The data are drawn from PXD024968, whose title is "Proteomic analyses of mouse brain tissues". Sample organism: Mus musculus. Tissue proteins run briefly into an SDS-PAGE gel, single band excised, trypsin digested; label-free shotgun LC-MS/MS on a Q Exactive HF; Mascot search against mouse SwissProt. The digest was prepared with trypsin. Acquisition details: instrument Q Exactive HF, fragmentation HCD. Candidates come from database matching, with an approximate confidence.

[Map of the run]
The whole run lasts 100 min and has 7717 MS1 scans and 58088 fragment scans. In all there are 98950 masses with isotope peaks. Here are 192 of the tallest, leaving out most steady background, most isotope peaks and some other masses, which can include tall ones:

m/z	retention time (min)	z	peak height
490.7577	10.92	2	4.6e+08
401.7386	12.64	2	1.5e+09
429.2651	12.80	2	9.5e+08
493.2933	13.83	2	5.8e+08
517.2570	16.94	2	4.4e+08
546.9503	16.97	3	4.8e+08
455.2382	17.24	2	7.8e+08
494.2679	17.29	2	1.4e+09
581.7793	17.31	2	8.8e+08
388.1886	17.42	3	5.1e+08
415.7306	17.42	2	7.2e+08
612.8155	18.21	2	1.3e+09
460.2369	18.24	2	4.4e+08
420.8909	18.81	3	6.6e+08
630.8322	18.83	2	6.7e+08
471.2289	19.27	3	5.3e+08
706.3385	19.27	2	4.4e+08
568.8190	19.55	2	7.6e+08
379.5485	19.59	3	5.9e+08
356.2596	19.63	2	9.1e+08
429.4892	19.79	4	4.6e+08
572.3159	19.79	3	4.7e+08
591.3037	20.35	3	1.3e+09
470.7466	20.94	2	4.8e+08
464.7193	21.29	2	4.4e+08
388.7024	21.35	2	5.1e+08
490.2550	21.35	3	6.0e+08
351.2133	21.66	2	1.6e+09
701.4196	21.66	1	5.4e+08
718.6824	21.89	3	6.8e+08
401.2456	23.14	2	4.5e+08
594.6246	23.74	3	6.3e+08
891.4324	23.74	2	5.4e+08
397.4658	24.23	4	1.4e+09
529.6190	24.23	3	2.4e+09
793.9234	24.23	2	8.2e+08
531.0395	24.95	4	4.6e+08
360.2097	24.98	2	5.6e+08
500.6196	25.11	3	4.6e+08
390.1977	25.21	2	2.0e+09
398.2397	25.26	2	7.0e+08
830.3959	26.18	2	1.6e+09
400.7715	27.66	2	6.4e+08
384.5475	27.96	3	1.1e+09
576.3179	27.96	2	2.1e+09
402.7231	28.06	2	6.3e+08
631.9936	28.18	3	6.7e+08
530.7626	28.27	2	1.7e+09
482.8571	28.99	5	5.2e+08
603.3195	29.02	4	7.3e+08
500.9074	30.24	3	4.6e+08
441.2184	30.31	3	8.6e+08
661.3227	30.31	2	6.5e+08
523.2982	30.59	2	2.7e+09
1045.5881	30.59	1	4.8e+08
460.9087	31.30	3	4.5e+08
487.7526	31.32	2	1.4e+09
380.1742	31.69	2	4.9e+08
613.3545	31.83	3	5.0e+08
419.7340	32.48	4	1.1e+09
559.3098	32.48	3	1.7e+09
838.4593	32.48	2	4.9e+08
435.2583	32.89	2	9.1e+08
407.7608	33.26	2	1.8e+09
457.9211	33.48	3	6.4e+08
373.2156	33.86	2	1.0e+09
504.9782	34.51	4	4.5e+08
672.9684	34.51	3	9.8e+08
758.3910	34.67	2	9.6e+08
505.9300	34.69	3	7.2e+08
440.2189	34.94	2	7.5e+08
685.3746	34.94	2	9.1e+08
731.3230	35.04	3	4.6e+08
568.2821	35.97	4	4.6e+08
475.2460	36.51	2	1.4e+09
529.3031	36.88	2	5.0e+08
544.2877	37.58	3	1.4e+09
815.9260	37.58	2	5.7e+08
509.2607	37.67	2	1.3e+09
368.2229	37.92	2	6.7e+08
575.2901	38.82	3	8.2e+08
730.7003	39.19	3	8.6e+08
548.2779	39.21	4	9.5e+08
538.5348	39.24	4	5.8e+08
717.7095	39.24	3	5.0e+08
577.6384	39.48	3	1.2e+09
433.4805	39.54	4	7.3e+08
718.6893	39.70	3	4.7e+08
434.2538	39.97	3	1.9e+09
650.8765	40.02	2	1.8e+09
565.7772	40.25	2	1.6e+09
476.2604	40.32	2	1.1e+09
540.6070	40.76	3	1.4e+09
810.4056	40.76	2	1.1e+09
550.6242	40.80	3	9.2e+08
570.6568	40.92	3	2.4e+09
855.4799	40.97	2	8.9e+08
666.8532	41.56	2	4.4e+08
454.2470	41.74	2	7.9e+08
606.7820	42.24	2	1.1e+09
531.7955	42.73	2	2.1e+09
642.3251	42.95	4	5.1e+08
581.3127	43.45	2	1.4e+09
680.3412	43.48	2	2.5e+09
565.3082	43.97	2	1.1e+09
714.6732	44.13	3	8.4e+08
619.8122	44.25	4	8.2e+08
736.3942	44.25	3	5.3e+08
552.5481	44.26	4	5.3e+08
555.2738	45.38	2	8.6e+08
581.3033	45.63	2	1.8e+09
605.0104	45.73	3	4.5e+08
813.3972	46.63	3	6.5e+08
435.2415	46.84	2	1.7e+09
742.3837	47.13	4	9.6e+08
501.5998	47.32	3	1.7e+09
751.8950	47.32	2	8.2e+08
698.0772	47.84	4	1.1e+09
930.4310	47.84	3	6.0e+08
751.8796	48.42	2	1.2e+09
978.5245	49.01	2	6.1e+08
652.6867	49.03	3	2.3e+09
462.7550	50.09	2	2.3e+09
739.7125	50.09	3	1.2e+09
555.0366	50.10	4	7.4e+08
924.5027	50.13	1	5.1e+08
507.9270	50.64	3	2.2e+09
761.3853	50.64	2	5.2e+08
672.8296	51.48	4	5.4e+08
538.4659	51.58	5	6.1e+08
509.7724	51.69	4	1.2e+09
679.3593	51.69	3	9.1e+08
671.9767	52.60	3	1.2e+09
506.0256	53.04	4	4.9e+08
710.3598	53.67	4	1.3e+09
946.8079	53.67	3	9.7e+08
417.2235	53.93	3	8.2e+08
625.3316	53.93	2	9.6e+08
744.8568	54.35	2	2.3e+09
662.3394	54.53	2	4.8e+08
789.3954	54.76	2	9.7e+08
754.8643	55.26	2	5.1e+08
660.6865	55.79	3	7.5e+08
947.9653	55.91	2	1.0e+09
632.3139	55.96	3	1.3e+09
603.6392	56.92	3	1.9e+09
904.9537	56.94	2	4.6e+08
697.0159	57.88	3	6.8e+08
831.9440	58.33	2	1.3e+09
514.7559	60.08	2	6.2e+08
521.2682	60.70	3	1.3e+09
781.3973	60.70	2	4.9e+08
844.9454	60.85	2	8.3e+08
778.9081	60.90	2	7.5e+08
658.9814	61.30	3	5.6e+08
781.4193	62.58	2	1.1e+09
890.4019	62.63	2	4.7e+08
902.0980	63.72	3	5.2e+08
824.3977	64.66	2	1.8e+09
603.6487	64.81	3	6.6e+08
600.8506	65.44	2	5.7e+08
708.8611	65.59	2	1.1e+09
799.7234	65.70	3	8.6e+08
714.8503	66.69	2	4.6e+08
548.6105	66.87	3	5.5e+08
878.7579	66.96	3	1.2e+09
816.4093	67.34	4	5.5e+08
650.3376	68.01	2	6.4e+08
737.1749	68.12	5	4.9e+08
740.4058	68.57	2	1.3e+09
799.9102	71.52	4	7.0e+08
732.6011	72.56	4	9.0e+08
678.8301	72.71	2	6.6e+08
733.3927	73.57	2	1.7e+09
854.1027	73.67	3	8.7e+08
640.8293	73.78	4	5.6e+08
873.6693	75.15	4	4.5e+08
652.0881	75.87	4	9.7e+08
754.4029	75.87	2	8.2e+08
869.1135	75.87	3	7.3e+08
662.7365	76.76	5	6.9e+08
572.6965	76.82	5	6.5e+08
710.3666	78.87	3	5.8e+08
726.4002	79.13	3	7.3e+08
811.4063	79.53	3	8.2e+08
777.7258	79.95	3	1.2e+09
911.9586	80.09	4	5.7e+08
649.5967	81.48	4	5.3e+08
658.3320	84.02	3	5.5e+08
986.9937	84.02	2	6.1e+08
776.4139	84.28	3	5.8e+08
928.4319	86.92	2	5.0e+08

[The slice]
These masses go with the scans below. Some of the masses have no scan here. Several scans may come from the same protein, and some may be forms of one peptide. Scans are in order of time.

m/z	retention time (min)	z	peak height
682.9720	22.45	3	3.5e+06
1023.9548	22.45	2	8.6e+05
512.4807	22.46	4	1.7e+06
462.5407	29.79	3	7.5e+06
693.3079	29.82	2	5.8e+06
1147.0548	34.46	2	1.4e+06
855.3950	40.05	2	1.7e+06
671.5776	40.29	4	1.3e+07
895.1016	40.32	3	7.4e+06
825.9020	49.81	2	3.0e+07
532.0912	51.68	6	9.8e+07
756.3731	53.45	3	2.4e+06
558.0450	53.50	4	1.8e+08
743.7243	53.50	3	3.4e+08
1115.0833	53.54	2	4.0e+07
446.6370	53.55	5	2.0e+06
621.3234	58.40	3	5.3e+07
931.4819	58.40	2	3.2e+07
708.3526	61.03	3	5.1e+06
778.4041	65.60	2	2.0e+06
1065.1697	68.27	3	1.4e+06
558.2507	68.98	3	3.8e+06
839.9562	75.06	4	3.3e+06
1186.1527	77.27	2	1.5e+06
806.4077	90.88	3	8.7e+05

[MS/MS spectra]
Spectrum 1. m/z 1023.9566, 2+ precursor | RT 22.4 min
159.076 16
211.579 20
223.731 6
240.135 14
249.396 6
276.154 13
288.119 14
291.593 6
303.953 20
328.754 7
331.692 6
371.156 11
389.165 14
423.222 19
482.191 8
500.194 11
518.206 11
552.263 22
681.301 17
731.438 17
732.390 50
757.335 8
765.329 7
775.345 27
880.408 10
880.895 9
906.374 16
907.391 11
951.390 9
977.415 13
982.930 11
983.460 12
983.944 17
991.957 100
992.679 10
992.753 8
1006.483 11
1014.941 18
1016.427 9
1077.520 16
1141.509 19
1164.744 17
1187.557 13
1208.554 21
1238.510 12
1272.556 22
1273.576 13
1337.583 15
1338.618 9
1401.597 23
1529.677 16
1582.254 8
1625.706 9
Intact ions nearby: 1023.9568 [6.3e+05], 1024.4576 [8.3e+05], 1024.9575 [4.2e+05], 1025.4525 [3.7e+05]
Fragment matches: 276.154 -> y(2) | 423.222 -> y(3) | 552.263 -> y(4) | 681.301 -> y(5) | 1141.509 -> y(9) | 1272.556 -> y(10) | 1401.597 -> y(11) | 1529.677 -> y(12) | 880.408 -> y(14)^2+ | 159.076 -> b(2) | 288.119 -> b(3) | 389.165 -> b(4) | 518.206 -> b(5) | 775.345 -> b(7) | 906.374 -> b(8) | 977.415 -> b(9) | 1238.510 -> b(11) | 1006.483 -> y(8)-CH4SO | 1077.520 -> y(9)-CH4SO | 1208.554 -> y(10)-CH4SO | 371.156 -> b(4)-H2O | 500.194 -> b(5)-H2O | 757.335 -> b(7)-H2O | 1014.941 -> precursor-H2O^2+
Peptide matches:
* SAETEKEMANM[Oxidation]KEEFEK - 99%
From: Myosin-1 (Myh1, Q5SX40)

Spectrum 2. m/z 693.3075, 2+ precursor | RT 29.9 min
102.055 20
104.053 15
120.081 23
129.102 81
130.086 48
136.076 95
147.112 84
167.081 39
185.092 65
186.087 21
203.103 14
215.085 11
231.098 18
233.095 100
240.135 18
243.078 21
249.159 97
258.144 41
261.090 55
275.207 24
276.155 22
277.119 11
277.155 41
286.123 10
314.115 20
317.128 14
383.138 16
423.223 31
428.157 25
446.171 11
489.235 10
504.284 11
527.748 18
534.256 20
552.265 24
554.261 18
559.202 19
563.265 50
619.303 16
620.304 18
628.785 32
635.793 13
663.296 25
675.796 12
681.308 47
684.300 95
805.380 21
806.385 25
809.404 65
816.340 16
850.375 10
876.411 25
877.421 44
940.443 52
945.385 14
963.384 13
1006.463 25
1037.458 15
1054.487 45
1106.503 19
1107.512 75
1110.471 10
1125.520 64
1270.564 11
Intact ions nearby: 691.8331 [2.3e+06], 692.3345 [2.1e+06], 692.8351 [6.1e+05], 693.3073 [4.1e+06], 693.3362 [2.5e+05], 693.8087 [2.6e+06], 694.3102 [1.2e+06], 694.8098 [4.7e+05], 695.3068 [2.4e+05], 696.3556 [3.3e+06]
Against scan 1, this peptide measures about 661.30 Da lighter. Recurring here: scan 1's y(2), y(3), y(4) and y(5).
Fragment matches: 147.112 -> y(1) | 276.155 -> y(2) | 423.223 -> y(3) | 552.265 -> y(4) | 681.308 -> y(5) | 809.404 -> y(6) | 940.443 -> y(7) | 1054.487 -> y(8) | 527.748 -> y(8)^2+ | 1125.520 -> y(9) | 563.265 -> y(9)^2+ | 628.785 -> y(10)^2+ | 261.090 -> b(2) | 446.171 -> b(4) | 963.384 -> b(8) | 129.102 -> y(1)-H2O | 130.086 -> y(1)-NH3 | 258.144 -> y(2)-H2O | 534.256 -> y(4)-H2O | 663.296 -> y(5)-H2O | 1037.458 -> y(8)-NH3 | 1107.512 -> y(9)-H2O | 554.261 -> y(9)-H2O^2+ | 243.078 -> b(2)-H2O | 314.115 -> b(3)-H2O | 428.157 -> b(4)-H2O | 559.202 -> b(5)-H2O | 816.340 -> b(7)-H2O | 945.385 -> b(8)-H2O | 102.055 -> a(1) | 233.095 -> a(2) | 684.300 -> precursor-H2O^2+ | 186.087 -> internal AN | 277.119 -> internal EF | 317.128 -> internal MAN | 104.053 -> immonium M | 120.081 -> immonium F
Peptide matches:
* EMANMKEEFEK - 99%
From: Myosin-1 (Myh1, Q5SX40)

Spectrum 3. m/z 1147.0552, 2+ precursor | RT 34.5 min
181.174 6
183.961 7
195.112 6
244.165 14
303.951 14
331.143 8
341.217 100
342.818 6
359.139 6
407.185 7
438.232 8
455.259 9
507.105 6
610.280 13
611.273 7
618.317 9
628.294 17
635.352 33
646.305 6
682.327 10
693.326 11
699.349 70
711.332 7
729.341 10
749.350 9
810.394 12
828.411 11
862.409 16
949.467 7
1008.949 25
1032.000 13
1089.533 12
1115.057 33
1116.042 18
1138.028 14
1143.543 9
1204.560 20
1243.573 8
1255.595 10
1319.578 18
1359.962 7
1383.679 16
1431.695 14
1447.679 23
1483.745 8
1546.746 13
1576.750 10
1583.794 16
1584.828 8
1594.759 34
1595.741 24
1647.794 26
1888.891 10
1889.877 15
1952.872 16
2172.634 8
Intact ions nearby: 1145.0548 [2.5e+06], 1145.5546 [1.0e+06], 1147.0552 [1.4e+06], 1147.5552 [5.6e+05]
Fragment matches: 244.165 -> y(2) | 341.217 -> y(3) | 455.259 -> y(4) | 699.349 -> y(6) | 862.409 -> y(7) | 1319.578 -> y(11) | 1447.679 -> y(12) | 1546.746 -> y(13) | 1647.794 -> y(14) | 1032.000 -> y(19)^2+ | 646.305 -> b(7) | 1089.533 -> b(11) | 1204.560 -> b(12) | 1431.695 -> b(14) | 1594.759 -> b(15) | 1952.872 -> b(18) | 438.232 -> y(4)-NH3 | 635.352 -> y(6)-CH4SO | 682.327 -> y(6)-NH3 | 1255.595 -> y(11)-CH4SO | 1383.679 -> y(12)-CH4SO | 1583.794 -> y(14)-CH4SO | 628.294 -> b(7)-H2O | 729.341 -> b(8)-H2O | 828.411 -> b(9)-H2O | 1576.750 -> b(15)-H2O | 1888.891 -> b(18)-CH4SO | 1138.028 -> precursor-H2O^2+ | 195.112 -> internal PP | 359.139 -> internal PM[Oxidation]N
Peptide matches:
* TEGGTTVTVKDDQVYPM[Oxidation]NPPK - 99%
From: Myosin-1 (Myh1, Q5SX40)

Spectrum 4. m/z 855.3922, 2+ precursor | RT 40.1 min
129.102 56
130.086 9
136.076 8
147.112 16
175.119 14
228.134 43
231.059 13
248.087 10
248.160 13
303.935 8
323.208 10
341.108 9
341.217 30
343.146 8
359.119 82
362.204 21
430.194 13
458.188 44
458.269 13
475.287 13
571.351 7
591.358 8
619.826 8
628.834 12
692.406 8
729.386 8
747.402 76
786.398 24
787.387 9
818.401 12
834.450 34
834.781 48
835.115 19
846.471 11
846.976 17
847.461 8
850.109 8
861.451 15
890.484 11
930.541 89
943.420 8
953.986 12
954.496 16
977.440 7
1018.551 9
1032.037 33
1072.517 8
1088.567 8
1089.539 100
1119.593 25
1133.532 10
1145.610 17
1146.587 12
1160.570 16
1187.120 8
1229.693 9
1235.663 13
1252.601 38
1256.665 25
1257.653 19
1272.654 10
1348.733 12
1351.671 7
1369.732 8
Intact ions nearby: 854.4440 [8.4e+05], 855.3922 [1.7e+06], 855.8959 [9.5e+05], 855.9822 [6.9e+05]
Fragment matches: 147.112 -> y(1) | 747.402 -> y(6) | 861.451 -> y(7) | 1089.539 -> y(9) | 1252.601 -> y(10) | 1351.671 -> y(11) | 231.059 -> b(2) | 359.119 -> b(3) | 458.188 -> b(4) | 129.102 -> y(1)-H2O | 130.086 -> y(1)-NH3 | 729.386 -> y(6)-H2O | 1072.517 -> y(9)-NH3 | 341.108 -> b(3)-H2O | 430.194 -> a(4) | 323.208 -> internal PPK | 136.076 -> immonium Y
Peptide matches:
* DDQVYPMNPPKYDK - 99%
From: Myosin-1 (Myh1, Q5SX40)
Looks chimeric with: VQLLHTQNTSLINTK, 2+, precursor 855.48. Ions: 228.134 -> b(2) | 248.160 -> y(2) | 341.217 -> b(3) | 362.204 -> y(3) | 475.287 -> y(4) | 591.358 -> b(5) | 692.406 -> b(6) | 1018.551 -> y(9) | 1119.593 -> y(10) | 1256.665 -> y(11)

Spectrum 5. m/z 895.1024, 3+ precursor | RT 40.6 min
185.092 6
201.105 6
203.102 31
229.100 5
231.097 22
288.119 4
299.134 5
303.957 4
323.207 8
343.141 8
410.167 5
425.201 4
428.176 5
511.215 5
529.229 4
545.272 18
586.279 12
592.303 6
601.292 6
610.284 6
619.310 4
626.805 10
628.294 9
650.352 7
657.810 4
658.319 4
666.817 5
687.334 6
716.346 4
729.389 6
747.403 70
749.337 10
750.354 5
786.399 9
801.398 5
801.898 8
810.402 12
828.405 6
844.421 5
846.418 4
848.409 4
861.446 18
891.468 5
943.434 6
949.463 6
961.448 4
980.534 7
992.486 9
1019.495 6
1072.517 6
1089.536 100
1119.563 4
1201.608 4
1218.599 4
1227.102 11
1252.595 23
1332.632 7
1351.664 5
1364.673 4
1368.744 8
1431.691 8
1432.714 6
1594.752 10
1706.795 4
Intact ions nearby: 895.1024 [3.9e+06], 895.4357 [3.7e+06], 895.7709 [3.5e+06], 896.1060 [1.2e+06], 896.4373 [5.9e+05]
Compared with scan 4, this peptide measures about 973.52 Da heavier. Shared peaks include scan 4's y(6), y(7), y(10) and y(11). Moved by the same mass: scan 4's b(3) to 1332.632 (b(13) here), b(4) to 1431.691 (b(14) here).
Fragment matches: 425.201 -> y(3) | 650.352 -> y(5) | 747.403 -> y(6) | 861.446 -> y(7) | 992.486 -> y(8) | 1252.595 -> y(10) | 626.805 -> y(10)^2+ | 1351.664 -> y(11) | 1019.495 -> y(17)^2+ | 1119.563 -> y(19)^2+ | 1227.102 -> y(22)^2+ | 231.097 -> b(2) | 288.119 -> b(3) | 846.418 -> b(9) | 1089.536 -> b(11) | 545.272 -> b(11)^2+ | 1332.632 -> b(13) | 666.817 -> b(13)^2+ | 1431.691 -> b(14) | 716.346 -> b(14)^2+ | 1594.752 -> b(15) | 729.389 -> y(6)-H2O | 844.421 -> y(7)-NH3 | 1218.599 -> y(22)-NH3^2+ | 428.176 -> b(5)-H2O | 529.229 -> b(6)-H2O | 628.294 -> b(7)-H2O | 828.405 -> b(9)-H2O | 1072.517 -> b(11)-NH3 | 657.810 -> b(13)-H2O^2+ | 203.102 -> a(2) | 201.105 -> internal PM-CO | 229.100 -> internal PM | 323.207 -> internal PPK | 343.141 -> internal PMN
Peptide matches:
* TEGGTTVTVKDDQVYPMNPPKYDK - 99%
From: Myosin-1 (Myh1, Q5SX40)

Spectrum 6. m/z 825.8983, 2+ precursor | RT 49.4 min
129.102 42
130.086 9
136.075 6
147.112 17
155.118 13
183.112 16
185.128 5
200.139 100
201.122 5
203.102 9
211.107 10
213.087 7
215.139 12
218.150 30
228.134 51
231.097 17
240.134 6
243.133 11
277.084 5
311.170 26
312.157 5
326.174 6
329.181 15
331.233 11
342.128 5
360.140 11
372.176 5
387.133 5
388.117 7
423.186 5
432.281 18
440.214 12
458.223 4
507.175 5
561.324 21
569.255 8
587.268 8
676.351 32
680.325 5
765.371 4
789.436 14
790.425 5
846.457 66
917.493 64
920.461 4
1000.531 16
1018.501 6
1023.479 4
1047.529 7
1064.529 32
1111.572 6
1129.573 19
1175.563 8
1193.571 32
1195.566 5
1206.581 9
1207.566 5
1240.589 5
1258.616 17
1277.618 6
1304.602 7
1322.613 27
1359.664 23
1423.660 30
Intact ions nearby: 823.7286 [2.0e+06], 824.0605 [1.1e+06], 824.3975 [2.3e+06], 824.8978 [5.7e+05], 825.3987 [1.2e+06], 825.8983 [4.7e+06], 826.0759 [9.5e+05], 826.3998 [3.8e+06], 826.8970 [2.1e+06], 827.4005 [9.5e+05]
Fragment matches: 147.112 -> y(1) | 218.150 -> y(2) | 331.233 -> y(3) | 432.281 -> y(4) | 561.324 -> y(5) | 676.351 -> y(6) | 789.436 -> y(7) | 846.457 -> y(8) | 917.493 -> y(9) | 1064.529 -> y(10) | 1193.571 -> y(11) | 1322.613 -> y(12) | 1423.660 -> y(13) | 228.134 -> b(2) | 329.181 -> b(3) | 458.223 -> b(4) | 587.268 -> b(5) | 129.102 -> y(1)-H2O | 130.086 -> y(1)-NH3 | 201.122 -> y(2)-NH3 | 1000.531 -> y(10)-CH4SO | 1129.573 -> y(11)-CH4SO | 1175.563 -> y(11)-H2O | 1258.616 -> y(12)-CH4SO | 1304.602 -> y(12)-H2O | 1359.664 -> y(13)-CH4SO | 211.107 -> b(2)-NH3 | 311.170 -> b(3)-H2O | 312.157 -> b(3)-NH3 | 440.214 -> b(4)-H2O | 569.255 -> b(5)-H2O | 200.139 -> a(2) | 185.128 -> internal IA | 203.102 -> internal TE-CO | 213.087 -> internal TE-H2O | 215.139 -> internal LT | 231.097 -> internal TE | 277.084 -> internal EM[Oxidation] | 342.128 -> internal TEE-H2O | 360.140 -> internal TEE | 507.175 -> internal TEEM[Oxidation]
Peptide matches:
* NLTEEM[Oxidation]AGLDETIAK - 99%
From: Myosin-1 (Myh1, Q5SX40) (or a close relative)

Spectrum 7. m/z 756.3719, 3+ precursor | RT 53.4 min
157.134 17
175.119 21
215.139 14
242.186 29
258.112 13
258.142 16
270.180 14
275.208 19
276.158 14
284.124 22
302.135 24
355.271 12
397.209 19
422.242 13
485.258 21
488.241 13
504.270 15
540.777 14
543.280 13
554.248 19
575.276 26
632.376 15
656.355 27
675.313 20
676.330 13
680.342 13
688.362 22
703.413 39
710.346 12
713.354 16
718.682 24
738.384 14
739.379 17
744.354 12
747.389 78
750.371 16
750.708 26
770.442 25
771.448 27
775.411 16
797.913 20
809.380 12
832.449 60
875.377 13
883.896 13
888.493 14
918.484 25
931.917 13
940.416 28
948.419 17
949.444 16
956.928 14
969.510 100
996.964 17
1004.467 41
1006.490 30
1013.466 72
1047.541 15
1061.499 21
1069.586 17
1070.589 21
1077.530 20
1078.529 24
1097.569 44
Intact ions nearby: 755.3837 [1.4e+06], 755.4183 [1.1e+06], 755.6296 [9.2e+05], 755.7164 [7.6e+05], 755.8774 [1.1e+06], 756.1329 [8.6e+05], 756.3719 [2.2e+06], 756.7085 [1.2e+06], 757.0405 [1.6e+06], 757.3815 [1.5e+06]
Fragment matches: 275.208 -> y(2) | 918.484 -> y(8) | 1047.541 -> y(9) | 956.928 -> y(16)^2+ | 1013.466 -> y(17)^2+ | 1077.530 -> y(18)^2+ | 718.682 -> y(18)^3+ | 242.186 -> b(2) | 355.271 -> b(3) | 554.248 -> b(9)^2+ | 675.313 -> b(11)^2+ | 996.964 -> b(17)^2+ | 258.142 -> y(4)-NH3^2+ | 883.896 -> y(15)-NH3^2+ | 948.419 -> y(16)-NH3^2+ | 1004.467 -> y(17)-H2O^2+ | 750.371 -> precursor-H2O^3+ | 750.708 -> precursor-NH3^3+
Peptide matches:
* IKLEQQVDDLEGSLEQEKK with a calcium ion in place of two protons (+37.947 Da); the site is not settled - 35%
* something unlisted - 65%
From: Myosin-1 (Myh1, Q5SX40) (or a close relative), if the peptide is right

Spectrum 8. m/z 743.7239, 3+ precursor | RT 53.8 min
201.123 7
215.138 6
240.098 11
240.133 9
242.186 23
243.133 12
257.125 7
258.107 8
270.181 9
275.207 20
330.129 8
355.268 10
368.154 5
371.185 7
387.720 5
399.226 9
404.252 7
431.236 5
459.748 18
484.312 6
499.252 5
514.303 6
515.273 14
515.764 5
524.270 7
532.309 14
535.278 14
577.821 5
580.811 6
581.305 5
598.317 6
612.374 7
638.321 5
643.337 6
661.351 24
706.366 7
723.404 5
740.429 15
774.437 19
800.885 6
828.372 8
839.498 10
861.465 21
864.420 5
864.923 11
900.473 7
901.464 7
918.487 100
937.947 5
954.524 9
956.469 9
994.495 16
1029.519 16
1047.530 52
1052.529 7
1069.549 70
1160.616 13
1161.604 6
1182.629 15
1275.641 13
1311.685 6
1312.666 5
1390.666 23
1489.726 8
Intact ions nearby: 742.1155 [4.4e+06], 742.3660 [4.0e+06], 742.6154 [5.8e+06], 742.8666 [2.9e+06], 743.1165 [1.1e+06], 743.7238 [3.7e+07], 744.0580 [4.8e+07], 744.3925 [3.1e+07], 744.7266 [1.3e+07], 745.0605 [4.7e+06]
Fragment matches: 275.207 -> y(2) | 404.252 -> y(3) | 532.309 -> y(4) | 661.351 -> y(5) | 774.437 -> y(6) | 387.720 -> y(6)^2+ | 861.465 -> y(7) | 431.236 -> y(7)^2+ | 918.487 -> y(8) | 459.748 -> y(8)^2+ | 1047.530 -> y(9) | 524.270 -> y(9)^2+ | 1160.616 -> y(10) | 580.811 -> y(10)^2+ | 1275.641 -> y(11) | 638.321 -> y(11)^2+ | 1390.666 -> y(12) | 1489.726 -> y(13) | 937.947 -> y(16)^2+ | 994.495 -> y(17)^2+ | 242.186 -> b(2) | 355.268 -> b(3) | 484.312 -> b(4) | 612.374 -> b(5) | 740.429 -> b(6) | 839.498 -> b(7) | 954.524 -> b(8) | 1069.549 -> b(9) | 535.278 -> b(9)^2+ | 1182.629 -> b(10) | 1311.685 -> b(11) | 514.303 -> y(4)-H2O | 643.337 -> y(5)-H2O | 900.473 -> y(8)-H2O | 901.464 -> y(8)-NH3 | 1029.519 -> y(9)-H2O | 800.885 -> y(14)-NH3^2+ | 864.420 -> y(15)-H2O^2+ | 864.923 -> y(15)-NH3^2+ | 723.404 -> b(6)-NH3 | 1052.529 -> b(9)-NH3 | 201.123 -> internal SL | 215.138 -> internal LE-CO | 240.098 -> internal EQ-H2O | 243.133 -> internal LE | 257.125 -> internal QQ | 258.107 -> internal EQ | 330.129 -> internal VDD | 499.252 -> internal LEQQ
Peptide matches:
* IKLEQQVDDLEGSLEQEKK - 99%
From: Myosin-1 (Myh1, Q5SX40) (or a close relative)

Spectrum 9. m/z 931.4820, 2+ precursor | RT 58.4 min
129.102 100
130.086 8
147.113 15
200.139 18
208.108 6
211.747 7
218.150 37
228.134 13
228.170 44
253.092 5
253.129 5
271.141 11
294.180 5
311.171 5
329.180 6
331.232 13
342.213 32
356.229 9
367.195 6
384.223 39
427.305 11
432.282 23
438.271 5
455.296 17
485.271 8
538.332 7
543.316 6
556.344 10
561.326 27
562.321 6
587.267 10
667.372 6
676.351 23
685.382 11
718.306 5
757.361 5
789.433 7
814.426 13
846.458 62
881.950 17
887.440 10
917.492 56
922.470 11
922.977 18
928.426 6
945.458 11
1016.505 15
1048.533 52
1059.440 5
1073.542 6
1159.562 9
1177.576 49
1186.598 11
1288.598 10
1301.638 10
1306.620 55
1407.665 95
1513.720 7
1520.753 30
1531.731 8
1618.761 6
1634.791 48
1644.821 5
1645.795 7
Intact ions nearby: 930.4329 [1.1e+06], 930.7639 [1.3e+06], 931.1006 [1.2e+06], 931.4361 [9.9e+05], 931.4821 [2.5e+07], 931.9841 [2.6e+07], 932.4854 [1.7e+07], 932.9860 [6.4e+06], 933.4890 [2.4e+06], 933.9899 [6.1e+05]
Relative to scan 6, this peptide measures about 211.17 Da heavier. Recurring here: scan 6's y(2), y(3), y(4), y(5), y(6), y(7), y(8) and y(9).
Fragment matches: 147.113 -> y(1) | 218.150 -> y(2) | 331.232 -> y(3) | 432.282 -> y(4) | 561.326 -> y(5) | 676.351 -> y(6) | 789.433 -> y(7) | 846.458 -> y(8) | 917.492 -> y(9) | 1048.533 -> y(10) | 1177.576 -> y(11) | 1306.620 -> y(12) | 1407.665 -> y(13) | 1520.753 -> y(14) | 1634.791 -> y(15) | 881.950 -> y(16)^2+ | 228.170 -> b(2) | 342.213 -> b(3) | 455.296 -> b(4) | 556.344 -> b(5) | 685.382 -> b(6) | 814.426 -> b(7) | 1016.505 -> b(9) | 1301.638 -> b(12) | 1531.731 -> b(14) | 1644.821 -> b(15) | 129.102 -> y(1)-H2O | 130.086 -> y(1)-NH3 | 200.139 -> y(2)-H2O | 543.316 -> y(5)-H2O | 1159.562 -> y(11)-H2O | 1288.598 -> y(12)-H2O | 438.271 -> b(4)-NH3 | 538.332 -> b(5)-H2O | 667.372 -> b(6)-H2O | 1513.720 -> b(14)-H2O | 757.361 -> b(14)-H2O^2+ | 427.305 -> a(4) | 922.470 -> precursor-H2O^2+ | 922.977 -> precursor-NH3^2+ | 228.134 -> internal NL | 311.171 -> internal NLT-H2O | 329.180 -> internal NLT | 356.229 -> internal KNL
Peptide matches:
* VKNLTEEMAGLDETIAK - 99%
From: Myosin-1 (Myh1, Q5SX40) (or a close relative)

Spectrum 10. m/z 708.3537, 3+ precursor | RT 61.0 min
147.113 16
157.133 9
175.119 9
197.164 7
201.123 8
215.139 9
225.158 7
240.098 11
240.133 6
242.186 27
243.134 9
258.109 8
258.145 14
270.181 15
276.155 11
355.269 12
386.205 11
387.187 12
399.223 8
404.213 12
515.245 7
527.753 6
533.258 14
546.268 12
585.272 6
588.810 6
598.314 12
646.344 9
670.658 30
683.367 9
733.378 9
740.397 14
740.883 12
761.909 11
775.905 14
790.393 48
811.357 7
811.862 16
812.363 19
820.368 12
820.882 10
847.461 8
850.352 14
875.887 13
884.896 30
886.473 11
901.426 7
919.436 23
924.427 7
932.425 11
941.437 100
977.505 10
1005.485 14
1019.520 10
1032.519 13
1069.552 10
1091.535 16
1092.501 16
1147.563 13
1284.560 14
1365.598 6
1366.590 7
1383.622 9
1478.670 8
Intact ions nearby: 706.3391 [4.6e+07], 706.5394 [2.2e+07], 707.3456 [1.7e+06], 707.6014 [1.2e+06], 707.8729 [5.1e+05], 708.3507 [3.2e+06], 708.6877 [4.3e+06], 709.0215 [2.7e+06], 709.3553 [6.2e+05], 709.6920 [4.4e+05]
Against scan 8, the neutral mass is about 106.11 Da lighter. The peaks in common include scan 8's b(2) and b(3). Moved by the same mass, divided by the ion's charge: that scan's y(11)^2+ to 585.272 (y(10)^2+ here), y(12) to 1284.560 (y(11) here), y(13) to 1383.622 (y(12) here), y(16)^2+ to 884.896 (y(15)^2+ here), y(17)^2+ to 941.437 (y(16)^2+ here).
Fragment matches: 147.113 -> y(1) | 276.155 -> y(2) | 404.213 -> y(3) | 533.258 -> y(4) | 646.344 -> y(5) | 733.378 -> y(6) | 790.393 -> y(7) | 919.436 -> y(8) | 1032.519 -> y(9) | 585.272 -> y(10)^2+ | 1284.560 -> y(11) | 1383.622 -> y(12) | 820.368 -> y(14)^2+ | 884.896 -> y(15)^2+ | 941.437 -> y(16)^2+ | 1005.485 -> y(17)^2+ | 670.658 -> y(17)^3+ | 242.186 -> b(2) | 355.269 -> b(3) | 1091.535 -> b(9) | 546.268 -> b(9)^2+ | 258.145 -> y(2)-H2O | 386.205 -> y(3)-H2O | 387.187 -> y(3)-NH3 | 515.245 -> y(4)-H2O | 901.426 -> y(8)-H2O | 1366.590 -> y(12)-NH3 | 811.862 -> y(14)-NH3^2+ | 875.887 -> y(15)-H2O^2+ | 932.425 -> y(16)-H2O^2+ | 225.158 -> b(2)-NH3 | 201.123 -> internal SL | 215.139 -> internal LE-CO | 240.098 -> internal EQ-H2O | 243.134 -> internal LE | 258.109 -> internal EQ | 812.363 -> y(14)-NH3^2+ isotope
Peptide matches:
* IKLEQQVDDLEGSLEQEK + a sodium ion in place of a proton (+21.982 Da) (site open) - 90%
From: Myosin-1 (Myh1, Q5SX40) (or a close relative)

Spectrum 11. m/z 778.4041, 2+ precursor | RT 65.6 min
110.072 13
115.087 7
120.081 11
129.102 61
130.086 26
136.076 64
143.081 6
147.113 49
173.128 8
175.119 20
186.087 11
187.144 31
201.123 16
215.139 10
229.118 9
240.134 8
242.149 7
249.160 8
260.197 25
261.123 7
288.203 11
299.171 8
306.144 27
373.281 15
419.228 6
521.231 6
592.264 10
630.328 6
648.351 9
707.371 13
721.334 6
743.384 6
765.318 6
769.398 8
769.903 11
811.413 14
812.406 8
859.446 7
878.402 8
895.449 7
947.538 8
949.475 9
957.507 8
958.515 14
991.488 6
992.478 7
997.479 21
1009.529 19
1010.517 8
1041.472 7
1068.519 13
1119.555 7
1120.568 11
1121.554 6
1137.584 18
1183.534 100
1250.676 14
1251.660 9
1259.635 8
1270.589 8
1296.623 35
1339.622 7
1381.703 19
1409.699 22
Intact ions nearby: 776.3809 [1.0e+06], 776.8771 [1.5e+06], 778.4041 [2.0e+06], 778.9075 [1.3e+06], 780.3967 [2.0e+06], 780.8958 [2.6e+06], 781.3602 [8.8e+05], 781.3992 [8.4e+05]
Fragment matches: no ion series assigned
Peptide matches: unidentified

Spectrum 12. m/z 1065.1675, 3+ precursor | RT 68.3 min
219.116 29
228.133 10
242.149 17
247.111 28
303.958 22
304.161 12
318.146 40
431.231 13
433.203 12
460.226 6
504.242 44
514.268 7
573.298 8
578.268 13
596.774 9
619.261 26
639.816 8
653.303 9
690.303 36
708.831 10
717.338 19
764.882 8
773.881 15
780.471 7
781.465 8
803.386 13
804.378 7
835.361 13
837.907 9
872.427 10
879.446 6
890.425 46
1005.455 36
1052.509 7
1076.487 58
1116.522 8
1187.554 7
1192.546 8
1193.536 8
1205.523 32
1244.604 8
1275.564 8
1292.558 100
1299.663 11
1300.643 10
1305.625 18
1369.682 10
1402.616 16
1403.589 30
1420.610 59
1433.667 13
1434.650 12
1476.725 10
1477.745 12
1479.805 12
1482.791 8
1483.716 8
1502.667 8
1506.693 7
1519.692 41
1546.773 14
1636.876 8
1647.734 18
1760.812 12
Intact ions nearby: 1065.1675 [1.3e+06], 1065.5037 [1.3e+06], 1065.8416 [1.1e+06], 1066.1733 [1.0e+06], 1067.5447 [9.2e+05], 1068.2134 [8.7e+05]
Fragment matches: 304.161 -> y(2) | 433.203 -> y(3) | 504.242 -> y(4) | 619.261 -> y(5) | 690.303 -> y(6) | 803.386 -> y(7) | 890.425 -> y(8) | 1005.455 -> y(9) | 1076.487 -> y(10) | 1205.523 -> y(11) | 1292.558 -> y(12) | 1420.610 -> y(13) | 1519.692 -> y(14) | 1647.734 -> y(15) | 1760.812 -> y(16) | 1244.604 -> y(22)^2+ | 247.111 -> b(2) | 318.146 -> b(3) | 431.231 -> b(4) | 578.268 -> b(5) | 835.361 -> b(7) | 1192.546 -> b(10) | 596.774 -> b(10)^2+ | 1305.625 -> b(11) | 653.303 -> b(11)^2+ | 1433.667 -> b(12) | 717.338 -> b(12)^2+ | 1546.773 -> b(13) | 773.881 -> b(13)^2+ | 837.907 -> b(14)^2+ | 872.427 -> y(8)-H2O | 1402.616 -> y(13)-H2O | 1403.589 -> y(13)-NH3 | 1502.667 -> y(14)-NH3 | 514.268 -> b(5)-CH4SO | 1369.682 -> b(12)-CH4SO | 708.831 -> b(12)-NH3^2+ | 764.882 -> b(13)-H2O^2+ | 1187.554 -> b(21)-NH3^2+ | 219.116 -> a(2) | 228.133 -> internal QV | 242.149 -> internal LQ
Peptide matches:
* M[Oxidation]VALM[Oxidation]QEKNDLQLQVQSEADSLADAEER - 99%
From: Myosin-1 (Myh1, Q5SX40)

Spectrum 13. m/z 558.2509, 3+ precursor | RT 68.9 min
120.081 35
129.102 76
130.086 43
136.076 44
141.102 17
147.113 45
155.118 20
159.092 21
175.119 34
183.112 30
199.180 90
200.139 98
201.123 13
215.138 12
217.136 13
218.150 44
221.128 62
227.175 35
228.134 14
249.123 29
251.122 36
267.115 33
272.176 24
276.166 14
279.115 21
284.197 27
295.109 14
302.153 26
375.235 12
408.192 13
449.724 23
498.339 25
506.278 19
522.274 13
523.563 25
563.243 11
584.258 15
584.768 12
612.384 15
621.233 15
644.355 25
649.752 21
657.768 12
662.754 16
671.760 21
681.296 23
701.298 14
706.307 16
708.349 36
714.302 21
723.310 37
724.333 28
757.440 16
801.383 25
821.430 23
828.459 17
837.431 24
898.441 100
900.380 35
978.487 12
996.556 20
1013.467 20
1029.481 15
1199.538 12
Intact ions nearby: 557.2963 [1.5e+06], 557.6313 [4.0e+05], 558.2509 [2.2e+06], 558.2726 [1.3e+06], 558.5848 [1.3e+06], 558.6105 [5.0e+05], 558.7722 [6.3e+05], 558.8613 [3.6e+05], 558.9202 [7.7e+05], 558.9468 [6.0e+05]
Fragment matches: 147.113 -> y(1) | 218.150 -> y(2) | 714.302 -> y(6) | 723.310 -> y(13)^2+ | 228.134 -> b(2) | 129.102 -> y(1)-H2O | 130.086 -> y(1)-NH3 | 201.123 -> y(2)-NH3 | 200.139 -> a(2)
Peptide matches:
* NLTEEMAGLDETIAK with a calcium ion in place of two protons (+37.947 Da) (unlocalised) - 40%
* something unlisted - 60%
From: Myosin-1 (Myh1, Q5SX40) (or a close relative), if the peptide is right

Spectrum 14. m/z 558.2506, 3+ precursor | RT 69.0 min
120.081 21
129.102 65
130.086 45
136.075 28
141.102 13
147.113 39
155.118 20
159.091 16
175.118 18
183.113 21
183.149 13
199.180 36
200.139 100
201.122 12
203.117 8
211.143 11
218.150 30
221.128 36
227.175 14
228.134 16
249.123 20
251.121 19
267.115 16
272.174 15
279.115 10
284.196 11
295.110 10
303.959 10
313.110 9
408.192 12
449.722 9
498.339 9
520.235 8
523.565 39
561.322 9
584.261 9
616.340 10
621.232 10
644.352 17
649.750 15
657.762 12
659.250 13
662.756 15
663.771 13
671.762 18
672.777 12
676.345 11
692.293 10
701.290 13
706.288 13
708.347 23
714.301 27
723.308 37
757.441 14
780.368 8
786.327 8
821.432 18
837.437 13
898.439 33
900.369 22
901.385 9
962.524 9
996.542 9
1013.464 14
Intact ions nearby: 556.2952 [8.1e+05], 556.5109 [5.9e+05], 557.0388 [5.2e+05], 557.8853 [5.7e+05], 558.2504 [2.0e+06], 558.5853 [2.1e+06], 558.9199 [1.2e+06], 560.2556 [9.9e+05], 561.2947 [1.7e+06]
Fragment matches: 147.113 -> y(1) | 218.150 -> y(2) | 561.322 -> y(5) | 676.345 -> y(6) | 672.777 -> y(12)^2+ | 723.308 -> y(13)^2+ | 520.235 -> y(14)^3+ | 228.134 -> b(2) | 129.102 -> y(1)-H2O | 130.086 -> y(1)-NH3 | 201.122 -> y(2)-NH3 | 663.771 -> y(12)-H2O^2+ | 714.301 -> y(13)-H2O^2+ | 200.139 -> a(2)
Peptide matches:
* NLTEEMAGLDETIAK + a calcium ion in place of two protons (+37.947 Da) (site open) - 40%
* something unlisted - 60%
From: Myosin-1 (Myh1, Q5SX40) (or a close relative), if the peptide is right

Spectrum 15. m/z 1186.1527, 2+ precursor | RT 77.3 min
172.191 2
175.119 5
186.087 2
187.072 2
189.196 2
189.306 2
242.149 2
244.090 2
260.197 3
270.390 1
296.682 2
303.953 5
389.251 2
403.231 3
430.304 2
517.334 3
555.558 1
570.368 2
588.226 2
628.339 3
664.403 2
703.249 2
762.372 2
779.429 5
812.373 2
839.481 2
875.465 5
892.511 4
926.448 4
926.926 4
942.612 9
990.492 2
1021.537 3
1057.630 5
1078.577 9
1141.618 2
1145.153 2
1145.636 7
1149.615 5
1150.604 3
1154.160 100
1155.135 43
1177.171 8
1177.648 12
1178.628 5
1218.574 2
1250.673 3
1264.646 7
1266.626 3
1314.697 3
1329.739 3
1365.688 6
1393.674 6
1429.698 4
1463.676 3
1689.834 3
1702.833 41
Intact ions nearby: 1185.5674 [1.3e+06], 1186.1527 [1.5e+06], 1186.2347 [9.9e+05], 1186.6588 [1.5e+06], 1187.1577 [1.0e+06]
Fragment matches: 175.119 -> y(1) | 389.251 -> y(3) | 942.612 -> y(8) | 1057.630 -> y(9) | 242.149 -> b(3) | 1429.698 -> b(13) | 1141.618 -> y(20)-H2O^2+ | 1250.673 -> b(12)-CH4SO | 1154.160 -> precursor-CH4SO^2+ | 1177.648 -> precursor-NH3^2+
Peptide matches:
* AGLLGLLEEM[Oxidation]RDDKLAQLITR - 90%
From: Myosin-1 (Myh1, Q5SX40) (or a close relative)

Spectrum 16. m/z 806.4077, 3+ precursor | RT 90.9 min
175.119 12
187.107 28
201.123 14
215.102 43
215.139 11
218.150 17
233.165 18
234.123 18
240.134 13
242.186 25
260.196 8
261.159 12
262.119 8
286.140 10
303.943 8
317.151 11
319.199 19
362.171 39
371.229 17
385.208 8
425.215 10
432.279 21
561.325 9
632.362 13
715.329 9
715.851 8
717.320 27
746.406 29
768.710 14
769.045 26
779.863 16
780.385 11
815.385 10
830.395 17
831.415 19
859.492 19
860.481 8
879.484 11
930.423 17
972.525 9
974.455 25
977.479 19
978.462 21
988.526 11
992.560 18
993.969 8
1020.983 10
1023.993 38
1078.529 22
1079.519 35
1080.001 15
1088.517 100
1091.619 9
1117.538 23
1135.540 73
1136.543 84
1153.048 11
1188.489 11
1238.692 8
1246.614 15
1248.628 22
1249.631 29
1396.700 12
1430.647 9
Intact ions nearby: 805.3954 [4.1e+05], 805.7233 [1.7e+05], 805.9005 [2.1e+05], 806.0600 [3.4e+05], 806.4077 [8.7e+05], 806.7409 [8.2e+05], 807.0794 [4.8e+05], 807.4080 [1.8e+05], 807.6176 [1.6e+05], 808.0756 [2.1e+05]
Fragment matches: 218.150 -> y(2) | 319.199 -> y(3) | 432.279 -> y(4) | 561.325 -> y(5) | 632.362 -> y(6) | 746.406 -> y(7) | 859.492 -> y(8) | 988.526 -> y(9) | 1246.614 -> y(11) | 974.455 -> y(17)^2+ | 1023.993 -> y(18)^2+ | 1088.517 -> y(19)^2+ | 768.710 -> y(20)^3+ | 242.186 -> b(2) | 371.229 -> b(3) | 779.863 -> b(13)^2+ | 201.123 -> y(2)-NH3 | 1079.519 -> y(19)-H2O^2+ | 1080.001 -> y(19)-NH3^2+ | 769.045 -> y(20)^3+ isotope
Peptide matches:
* IKEVTERAEDEEEINAELTAK - 99%
From: Myosin-1 (Myh1, Q5SX40) (or a close relative)
Looks chimeric with: DVFLGTFLYEYSR, 2+, precursor 805.40. Ions: 175.119 -> y(1) | 215.102 -> b(2) | 362.171 -> b(3) | 425.215 -> y(3) | 717.320 -> y(5) | 1135.540 -> y(9) | 1248.628 -> y(10)

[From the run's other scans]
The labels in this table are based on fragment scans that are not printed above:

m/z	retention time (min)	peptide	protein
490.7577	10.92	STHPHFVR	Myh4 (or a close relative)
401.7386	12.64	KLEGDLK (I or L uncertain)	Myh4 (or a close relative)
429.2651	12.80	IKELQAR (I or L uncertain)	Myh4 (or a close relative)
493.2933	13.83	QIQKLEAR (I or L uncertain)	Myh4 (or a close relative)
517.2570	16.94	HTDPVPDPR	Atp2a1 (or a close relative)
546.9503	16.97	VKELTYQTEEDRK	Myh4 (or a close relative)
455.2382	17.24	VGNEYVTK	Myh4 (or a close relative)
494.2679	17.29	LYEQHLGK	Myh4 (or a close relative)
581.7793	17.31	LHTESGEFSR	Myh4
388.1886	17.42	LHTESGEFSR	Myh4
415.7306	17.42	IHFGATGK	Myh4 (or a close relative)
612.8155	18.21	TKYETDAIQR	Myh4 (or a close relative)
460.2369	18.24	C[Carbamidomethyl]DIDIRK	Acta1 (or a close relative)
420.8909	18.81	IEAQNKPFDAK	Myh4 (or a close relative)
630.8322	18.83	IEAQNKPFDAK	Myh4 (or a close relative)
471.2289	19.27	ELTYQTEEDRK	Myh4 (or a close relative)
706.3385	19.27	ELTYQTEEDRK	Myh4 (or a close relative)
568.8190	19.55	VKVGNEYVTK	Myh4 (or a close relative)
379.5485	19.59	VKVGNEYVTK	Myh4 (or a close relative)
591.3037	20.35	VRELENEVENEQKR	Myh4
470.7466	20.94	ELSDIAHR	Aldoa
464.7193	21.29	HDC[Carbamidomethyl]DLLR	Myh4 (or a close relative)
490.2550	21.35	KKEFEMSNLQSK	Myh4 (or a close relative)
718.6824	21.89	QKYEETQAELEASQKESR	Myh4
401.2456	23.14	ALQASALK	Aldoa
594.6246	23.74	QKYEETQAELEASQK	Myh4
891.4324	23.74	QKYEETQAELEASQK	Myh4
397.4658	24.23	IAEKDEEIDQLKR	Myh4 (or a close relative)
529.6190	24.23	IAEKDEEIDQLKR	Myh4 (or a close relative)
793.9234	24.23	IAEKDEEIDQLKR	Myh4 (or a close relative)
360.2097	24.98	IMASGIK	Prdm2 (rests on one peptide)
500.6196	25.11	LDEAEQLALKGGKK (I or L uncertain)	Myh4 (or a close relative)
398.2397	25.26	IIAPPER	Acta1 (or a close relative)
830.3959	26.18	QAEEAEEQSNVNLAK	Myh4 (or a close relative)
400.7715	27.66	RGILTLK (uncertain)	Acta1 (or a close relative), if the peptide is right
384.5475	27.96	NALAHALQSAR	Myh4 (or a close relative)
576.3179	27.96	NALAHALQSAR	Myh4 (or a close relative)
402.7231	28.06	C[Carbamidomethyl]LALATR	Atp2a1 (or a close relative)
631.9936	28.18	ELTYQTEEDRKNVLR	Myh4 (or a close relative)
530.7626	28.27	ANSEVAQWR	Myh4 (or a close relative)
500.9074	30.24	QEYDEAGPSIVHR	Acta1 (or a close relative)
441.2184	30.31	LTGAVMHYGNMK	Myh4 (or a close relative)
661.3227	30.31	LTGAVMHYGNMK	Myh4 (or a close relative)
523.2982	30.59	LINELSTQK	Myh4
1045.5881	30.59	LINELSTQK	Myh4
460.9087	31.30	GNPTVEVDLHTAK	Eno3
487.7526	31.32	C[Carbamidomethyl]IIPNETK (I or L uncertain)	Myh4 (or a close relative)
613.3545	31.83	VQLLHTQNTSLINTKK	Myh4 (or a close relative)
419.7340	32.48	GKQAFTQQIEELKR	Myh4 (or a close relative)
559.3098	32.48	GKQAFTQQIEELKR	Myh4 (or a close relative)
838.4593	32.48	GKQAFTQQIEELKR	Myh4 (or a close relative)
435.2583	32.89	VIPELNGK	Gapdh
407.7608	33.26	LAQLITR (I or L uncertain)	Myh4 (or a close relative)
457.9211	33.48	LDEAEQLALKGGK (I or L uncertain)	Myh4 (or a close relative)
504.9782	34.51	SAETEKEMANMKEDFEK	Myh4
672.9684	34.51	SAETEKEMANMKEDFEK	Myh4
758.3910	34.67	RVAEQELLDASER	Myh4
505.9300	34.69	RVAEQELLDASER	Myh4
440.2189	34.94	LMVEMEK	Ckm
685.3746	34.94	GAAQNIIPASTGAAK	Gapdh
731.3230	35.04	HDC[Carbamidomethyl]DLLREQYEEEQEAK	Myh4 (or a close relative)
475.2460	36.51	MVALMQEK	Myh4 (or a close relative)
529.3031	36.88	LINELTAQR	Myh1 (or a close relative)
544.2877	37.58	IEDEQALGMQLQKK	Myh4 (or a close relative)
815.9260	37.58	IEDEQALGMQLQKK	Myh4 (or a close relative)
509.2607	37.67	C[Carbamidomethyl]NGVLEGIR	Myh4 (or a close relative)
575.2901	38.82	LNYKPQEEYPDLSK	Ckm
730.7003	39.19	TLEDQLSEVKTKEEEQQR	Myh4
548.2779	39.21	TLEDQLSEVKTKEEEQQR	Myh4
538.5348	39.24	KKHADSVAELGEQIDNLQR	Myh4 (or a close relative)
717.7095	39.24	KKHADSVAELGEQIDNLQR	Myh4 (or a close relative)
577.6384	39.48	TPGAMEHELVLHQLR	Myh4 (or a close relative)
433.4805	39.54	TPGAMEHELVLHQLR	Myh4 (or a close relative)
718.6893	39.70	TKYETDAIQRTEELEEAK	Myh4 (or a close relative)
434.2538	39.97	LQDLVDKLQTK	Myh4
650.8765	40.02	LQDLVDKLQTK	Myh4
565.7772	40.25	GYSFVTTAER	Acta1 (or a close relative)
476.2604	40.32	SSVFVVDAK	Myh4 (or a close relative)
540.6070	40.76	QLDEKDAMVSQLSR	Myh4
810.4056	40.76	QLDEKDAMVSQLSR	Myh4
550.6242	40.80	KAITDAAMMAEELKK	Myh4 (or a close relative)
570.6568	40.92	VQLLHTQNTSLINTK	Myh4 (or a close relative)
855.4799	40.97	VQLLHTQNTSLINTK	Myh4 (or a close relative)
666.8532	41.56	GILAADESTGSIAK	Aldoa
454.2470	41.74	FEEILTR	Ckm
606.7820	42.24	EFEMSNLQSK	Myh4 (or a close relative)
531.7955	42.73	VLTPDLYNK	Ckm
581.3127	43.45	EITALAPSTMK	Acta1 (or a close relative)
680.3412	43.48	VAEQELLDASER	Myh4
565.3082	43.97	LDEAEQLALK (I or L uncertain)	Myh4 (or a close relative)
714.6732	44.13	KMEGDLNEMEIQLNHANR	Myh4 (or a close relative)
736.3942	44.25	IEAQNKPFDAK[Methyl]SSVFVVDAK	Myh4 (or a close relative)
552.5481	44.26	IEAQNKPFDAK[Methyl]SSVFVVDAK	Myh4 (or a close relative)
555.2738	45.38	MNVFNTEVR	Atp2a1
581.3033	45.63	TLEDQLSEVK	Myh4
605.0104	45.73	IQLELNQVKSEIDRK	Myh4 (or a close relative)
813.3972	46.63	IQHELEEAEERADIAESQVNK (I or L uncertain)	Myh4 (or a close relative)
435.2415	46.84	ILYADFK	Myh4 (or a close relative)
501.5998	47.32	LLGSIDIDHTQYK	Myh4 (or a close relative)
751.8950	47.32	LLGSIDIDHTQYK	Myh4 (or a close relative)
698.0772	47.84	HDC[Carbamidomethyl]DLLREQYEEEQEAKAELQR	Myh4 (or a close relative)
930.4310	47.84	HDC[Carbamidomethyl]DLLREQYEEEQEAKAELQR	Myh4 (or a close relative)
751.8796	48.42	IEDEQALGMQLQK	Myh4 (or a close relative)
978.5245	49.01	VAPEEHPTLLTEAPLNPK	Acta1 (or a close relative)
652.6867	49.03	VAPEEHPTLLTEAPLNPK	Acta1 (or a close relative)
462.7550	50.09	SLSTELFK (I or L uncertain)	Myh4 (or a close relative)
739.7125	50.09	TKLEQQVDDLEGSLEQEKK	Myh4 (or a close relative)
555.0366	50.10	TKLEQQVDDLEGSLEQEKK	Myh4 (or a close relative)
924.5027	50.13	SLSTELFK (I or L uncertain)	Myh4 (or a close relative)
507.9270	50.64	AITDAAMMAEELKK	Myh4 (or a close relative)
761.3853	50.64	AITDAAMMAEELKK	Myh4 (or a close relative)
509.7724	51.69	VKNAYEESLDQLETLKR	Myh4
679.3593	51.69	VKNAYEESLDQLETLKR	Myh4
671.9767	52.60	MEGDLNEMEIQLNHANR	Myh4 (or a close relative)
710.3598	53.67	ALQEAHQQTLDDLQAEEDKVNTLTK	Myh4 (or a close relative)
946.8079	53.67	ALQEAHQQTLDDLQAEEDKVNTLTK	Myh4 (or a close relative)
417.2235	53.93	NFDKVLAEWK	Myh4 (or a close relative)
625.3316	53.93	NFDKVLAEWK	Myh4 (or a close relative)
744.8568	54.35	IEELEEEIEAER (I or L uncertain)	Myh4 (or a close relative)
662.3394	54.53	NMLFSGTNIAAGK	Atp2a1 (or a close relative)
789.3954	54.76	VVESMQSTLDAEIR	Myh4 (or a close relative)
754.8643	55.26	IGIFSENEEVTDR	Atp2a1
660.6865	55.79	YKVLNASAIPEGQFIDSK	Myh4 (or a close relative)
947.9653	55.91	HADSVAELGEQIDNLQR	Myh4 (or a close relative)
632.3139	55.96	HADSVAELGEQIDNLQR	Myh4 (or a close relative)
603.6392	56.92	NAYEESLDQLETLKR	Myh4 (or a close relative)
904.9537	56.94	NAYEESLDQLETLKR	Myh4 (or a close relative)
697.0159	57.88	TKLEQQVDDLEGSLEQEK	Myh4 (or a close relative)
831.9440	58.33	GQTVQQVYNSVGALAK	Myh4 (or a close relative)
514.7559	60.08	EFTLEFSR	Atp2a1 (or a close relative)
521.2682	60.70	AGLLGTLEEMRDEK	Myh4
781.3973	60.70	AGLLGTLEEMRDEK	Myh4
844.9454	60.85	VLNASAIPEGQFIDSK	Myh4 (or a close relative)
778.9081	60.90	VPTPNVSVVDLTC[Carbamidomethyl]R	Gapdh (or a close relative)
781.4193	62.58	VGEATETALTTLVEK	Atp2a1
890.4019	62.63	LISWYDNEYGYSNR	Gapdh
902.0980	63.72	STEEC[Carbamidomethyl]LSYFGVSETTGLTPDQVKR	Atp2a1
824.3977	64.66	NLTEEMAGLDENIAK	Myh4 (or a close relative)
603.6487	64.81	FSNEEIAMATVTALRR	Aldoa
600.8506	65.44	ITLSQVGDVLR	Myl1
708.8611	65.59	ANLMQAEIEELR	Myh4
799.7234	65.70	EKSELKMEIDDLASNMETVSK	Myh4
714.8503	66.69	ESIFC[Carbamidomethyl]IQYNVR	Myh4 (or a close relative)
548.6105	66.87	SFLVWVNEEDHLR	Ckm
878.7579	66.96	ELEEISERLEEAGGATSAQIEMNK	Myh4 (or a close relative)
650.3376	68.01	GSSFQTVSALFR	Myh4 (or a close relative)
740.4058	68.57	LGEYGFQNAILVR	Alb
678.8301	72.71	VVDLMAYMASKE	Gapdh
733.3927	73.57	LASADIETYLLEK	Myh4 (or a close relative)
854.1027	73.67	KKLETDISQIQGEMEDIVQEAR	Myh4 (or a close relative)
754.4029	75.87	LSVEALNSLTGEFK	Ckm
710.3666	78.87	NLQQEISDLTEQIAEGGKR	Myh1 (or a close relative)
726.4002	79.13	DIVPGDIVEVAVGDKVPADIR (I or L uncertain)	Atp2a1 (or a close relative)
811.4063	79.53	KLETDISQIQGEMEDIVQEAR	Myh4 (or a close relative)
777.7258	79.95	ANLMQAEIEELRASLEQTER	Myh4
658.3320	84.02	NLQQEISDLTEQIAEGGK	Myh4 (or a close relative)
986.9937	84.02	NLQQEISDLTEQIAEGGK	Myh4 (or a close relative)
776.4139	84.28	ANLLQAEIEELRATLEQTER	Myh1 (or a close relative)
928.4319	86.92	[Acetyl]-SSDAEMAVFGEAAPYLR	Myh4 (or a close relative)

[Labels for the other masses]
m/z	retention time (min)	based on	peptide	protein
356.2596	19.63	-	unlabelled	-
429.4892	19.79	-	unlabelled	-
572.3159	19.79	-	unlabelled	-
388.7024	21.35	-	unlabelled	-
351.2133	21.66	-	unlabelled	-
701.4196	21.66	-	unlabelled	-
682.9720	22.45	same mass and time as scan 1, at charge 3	SAETEKEMANM[Oxidation]KEEFEK	Myh1
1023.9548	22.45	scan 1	SAETEKEMANM[Oxidation]KEEFEK	Myh1
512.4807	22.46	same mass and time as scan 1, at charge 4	SAETEKEMANM[Oxidation]KEEFEK	Myh1
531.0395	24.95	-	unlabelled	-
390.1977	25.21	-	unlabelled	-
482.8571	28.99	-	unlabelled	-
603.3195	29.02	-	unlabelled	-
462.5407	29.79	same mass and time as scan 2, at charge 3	EMANMKEEFEK	Myh1
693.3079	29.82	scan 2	EMANMKEEFEK	Myh1
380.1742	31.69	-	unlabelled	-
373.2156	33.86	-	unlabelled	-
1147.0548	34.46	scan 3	TEGGTTVTVKDDQVYPM[Oxidation]NPPK	Myh1
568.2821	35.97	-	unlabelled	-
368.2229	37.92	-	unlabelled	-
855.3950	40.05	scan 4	DDQVYPMNPPKYDK	Myh1
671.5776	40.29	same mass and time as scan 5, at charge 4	TEGGTTVTVKDDQVYPMNPPKYDK	Myh1
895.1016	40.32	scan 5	TEGGTTVTVKDDQVYPMNPPKYDK	Myh1
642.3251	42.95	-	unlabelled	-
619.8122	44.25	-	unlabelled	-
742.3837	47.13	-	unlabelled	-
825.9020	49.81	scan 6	NLTEEM[Oxidation]AGLDETIAK	Myh1 (or a close relative)
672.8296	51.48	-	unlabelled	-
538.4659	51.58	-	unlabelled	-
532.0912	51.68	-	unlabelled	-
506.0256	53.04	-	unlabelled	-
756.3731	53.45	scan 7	IKLEQQVDDLEGSLEQEKK + a calcium ion in place of two protons (+37.947 Da) (site open) (only a guess)	Myh1 (or a close relative), if the peptide is right
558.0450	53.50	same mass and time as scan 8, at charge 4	IKLEQQVDDLEGSLEQEKK	Myh1 (or a close relative)
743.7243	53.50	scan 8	IKLEQQVDDLEGSLEQEKK	Myh1 (or a close relative)
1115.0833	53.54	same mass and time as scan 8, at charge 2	IKLEQQVDDLEGSLEQEKK	Myh1 (or a close relative)
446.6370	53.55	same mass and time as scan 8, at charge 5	IKLEQQVDDLEGSLEQEKK	Myh1 (or a close relative)
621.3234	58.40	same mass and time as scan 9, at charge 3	VKNLTEEMAGLDETIAK	Myh1 (or a close relative)
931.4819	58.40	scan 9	VKNLTEEMAGLDETIAK	Myh1 (or a close relative)
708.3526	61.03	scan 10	IKLEQQVDDLEGSLEQEK, carrying a sodium ion in place of a proton (+21.982 Da) at an undetermined site	Myh1 (or a close relative)
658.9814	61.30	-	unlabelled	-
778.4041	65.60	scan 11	unlabelled	-
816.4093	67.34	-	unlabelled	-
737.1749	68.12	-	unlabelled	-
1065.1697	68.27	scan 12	M[Oxidation]VALM[Oxidation]QEKNDLQLQVQSEADSLADAEER	Myh1
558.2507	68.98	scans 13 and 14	NLTEEMAGLDETIAK with a calcium ion in place of two protons (+37.947 Da) (unlocalised) (only a guess)	Myh1 (or a close relative), if the peptide is right
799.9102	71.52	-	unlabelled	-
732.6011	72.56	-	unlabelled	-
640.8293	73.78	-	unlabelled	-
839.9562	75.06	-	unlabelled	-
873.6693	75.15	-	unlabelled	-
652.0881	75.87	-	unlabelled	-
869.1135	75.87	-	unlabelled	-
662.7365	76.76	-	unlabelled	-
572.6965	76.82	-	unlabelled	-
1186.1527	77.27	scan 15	AGLLGLLEEM[Oxidation]RDDKLAQLITR	Myh1 (or a close relative)
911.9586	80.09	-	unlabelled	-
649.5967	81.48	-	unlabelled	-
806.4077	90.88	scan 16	IKEVTERAEDEEEINAELTAK	Myh1 (or a close relative)

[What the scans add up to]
- Scans 1, 2, 3, 4, 5, 6, 8, 9, 10, 12, 15 and 16: 12 peptides of Myosin-1 (Myh1, Q5SX40). These scans cover residues 64-87, 774-794, 849-865, 884-911, 926-946, 982-998 and 1032-1050 of its 1942 residues. 6 of the peptides could also come from a close relative. Scans 7, 13 and 14 may belong here too.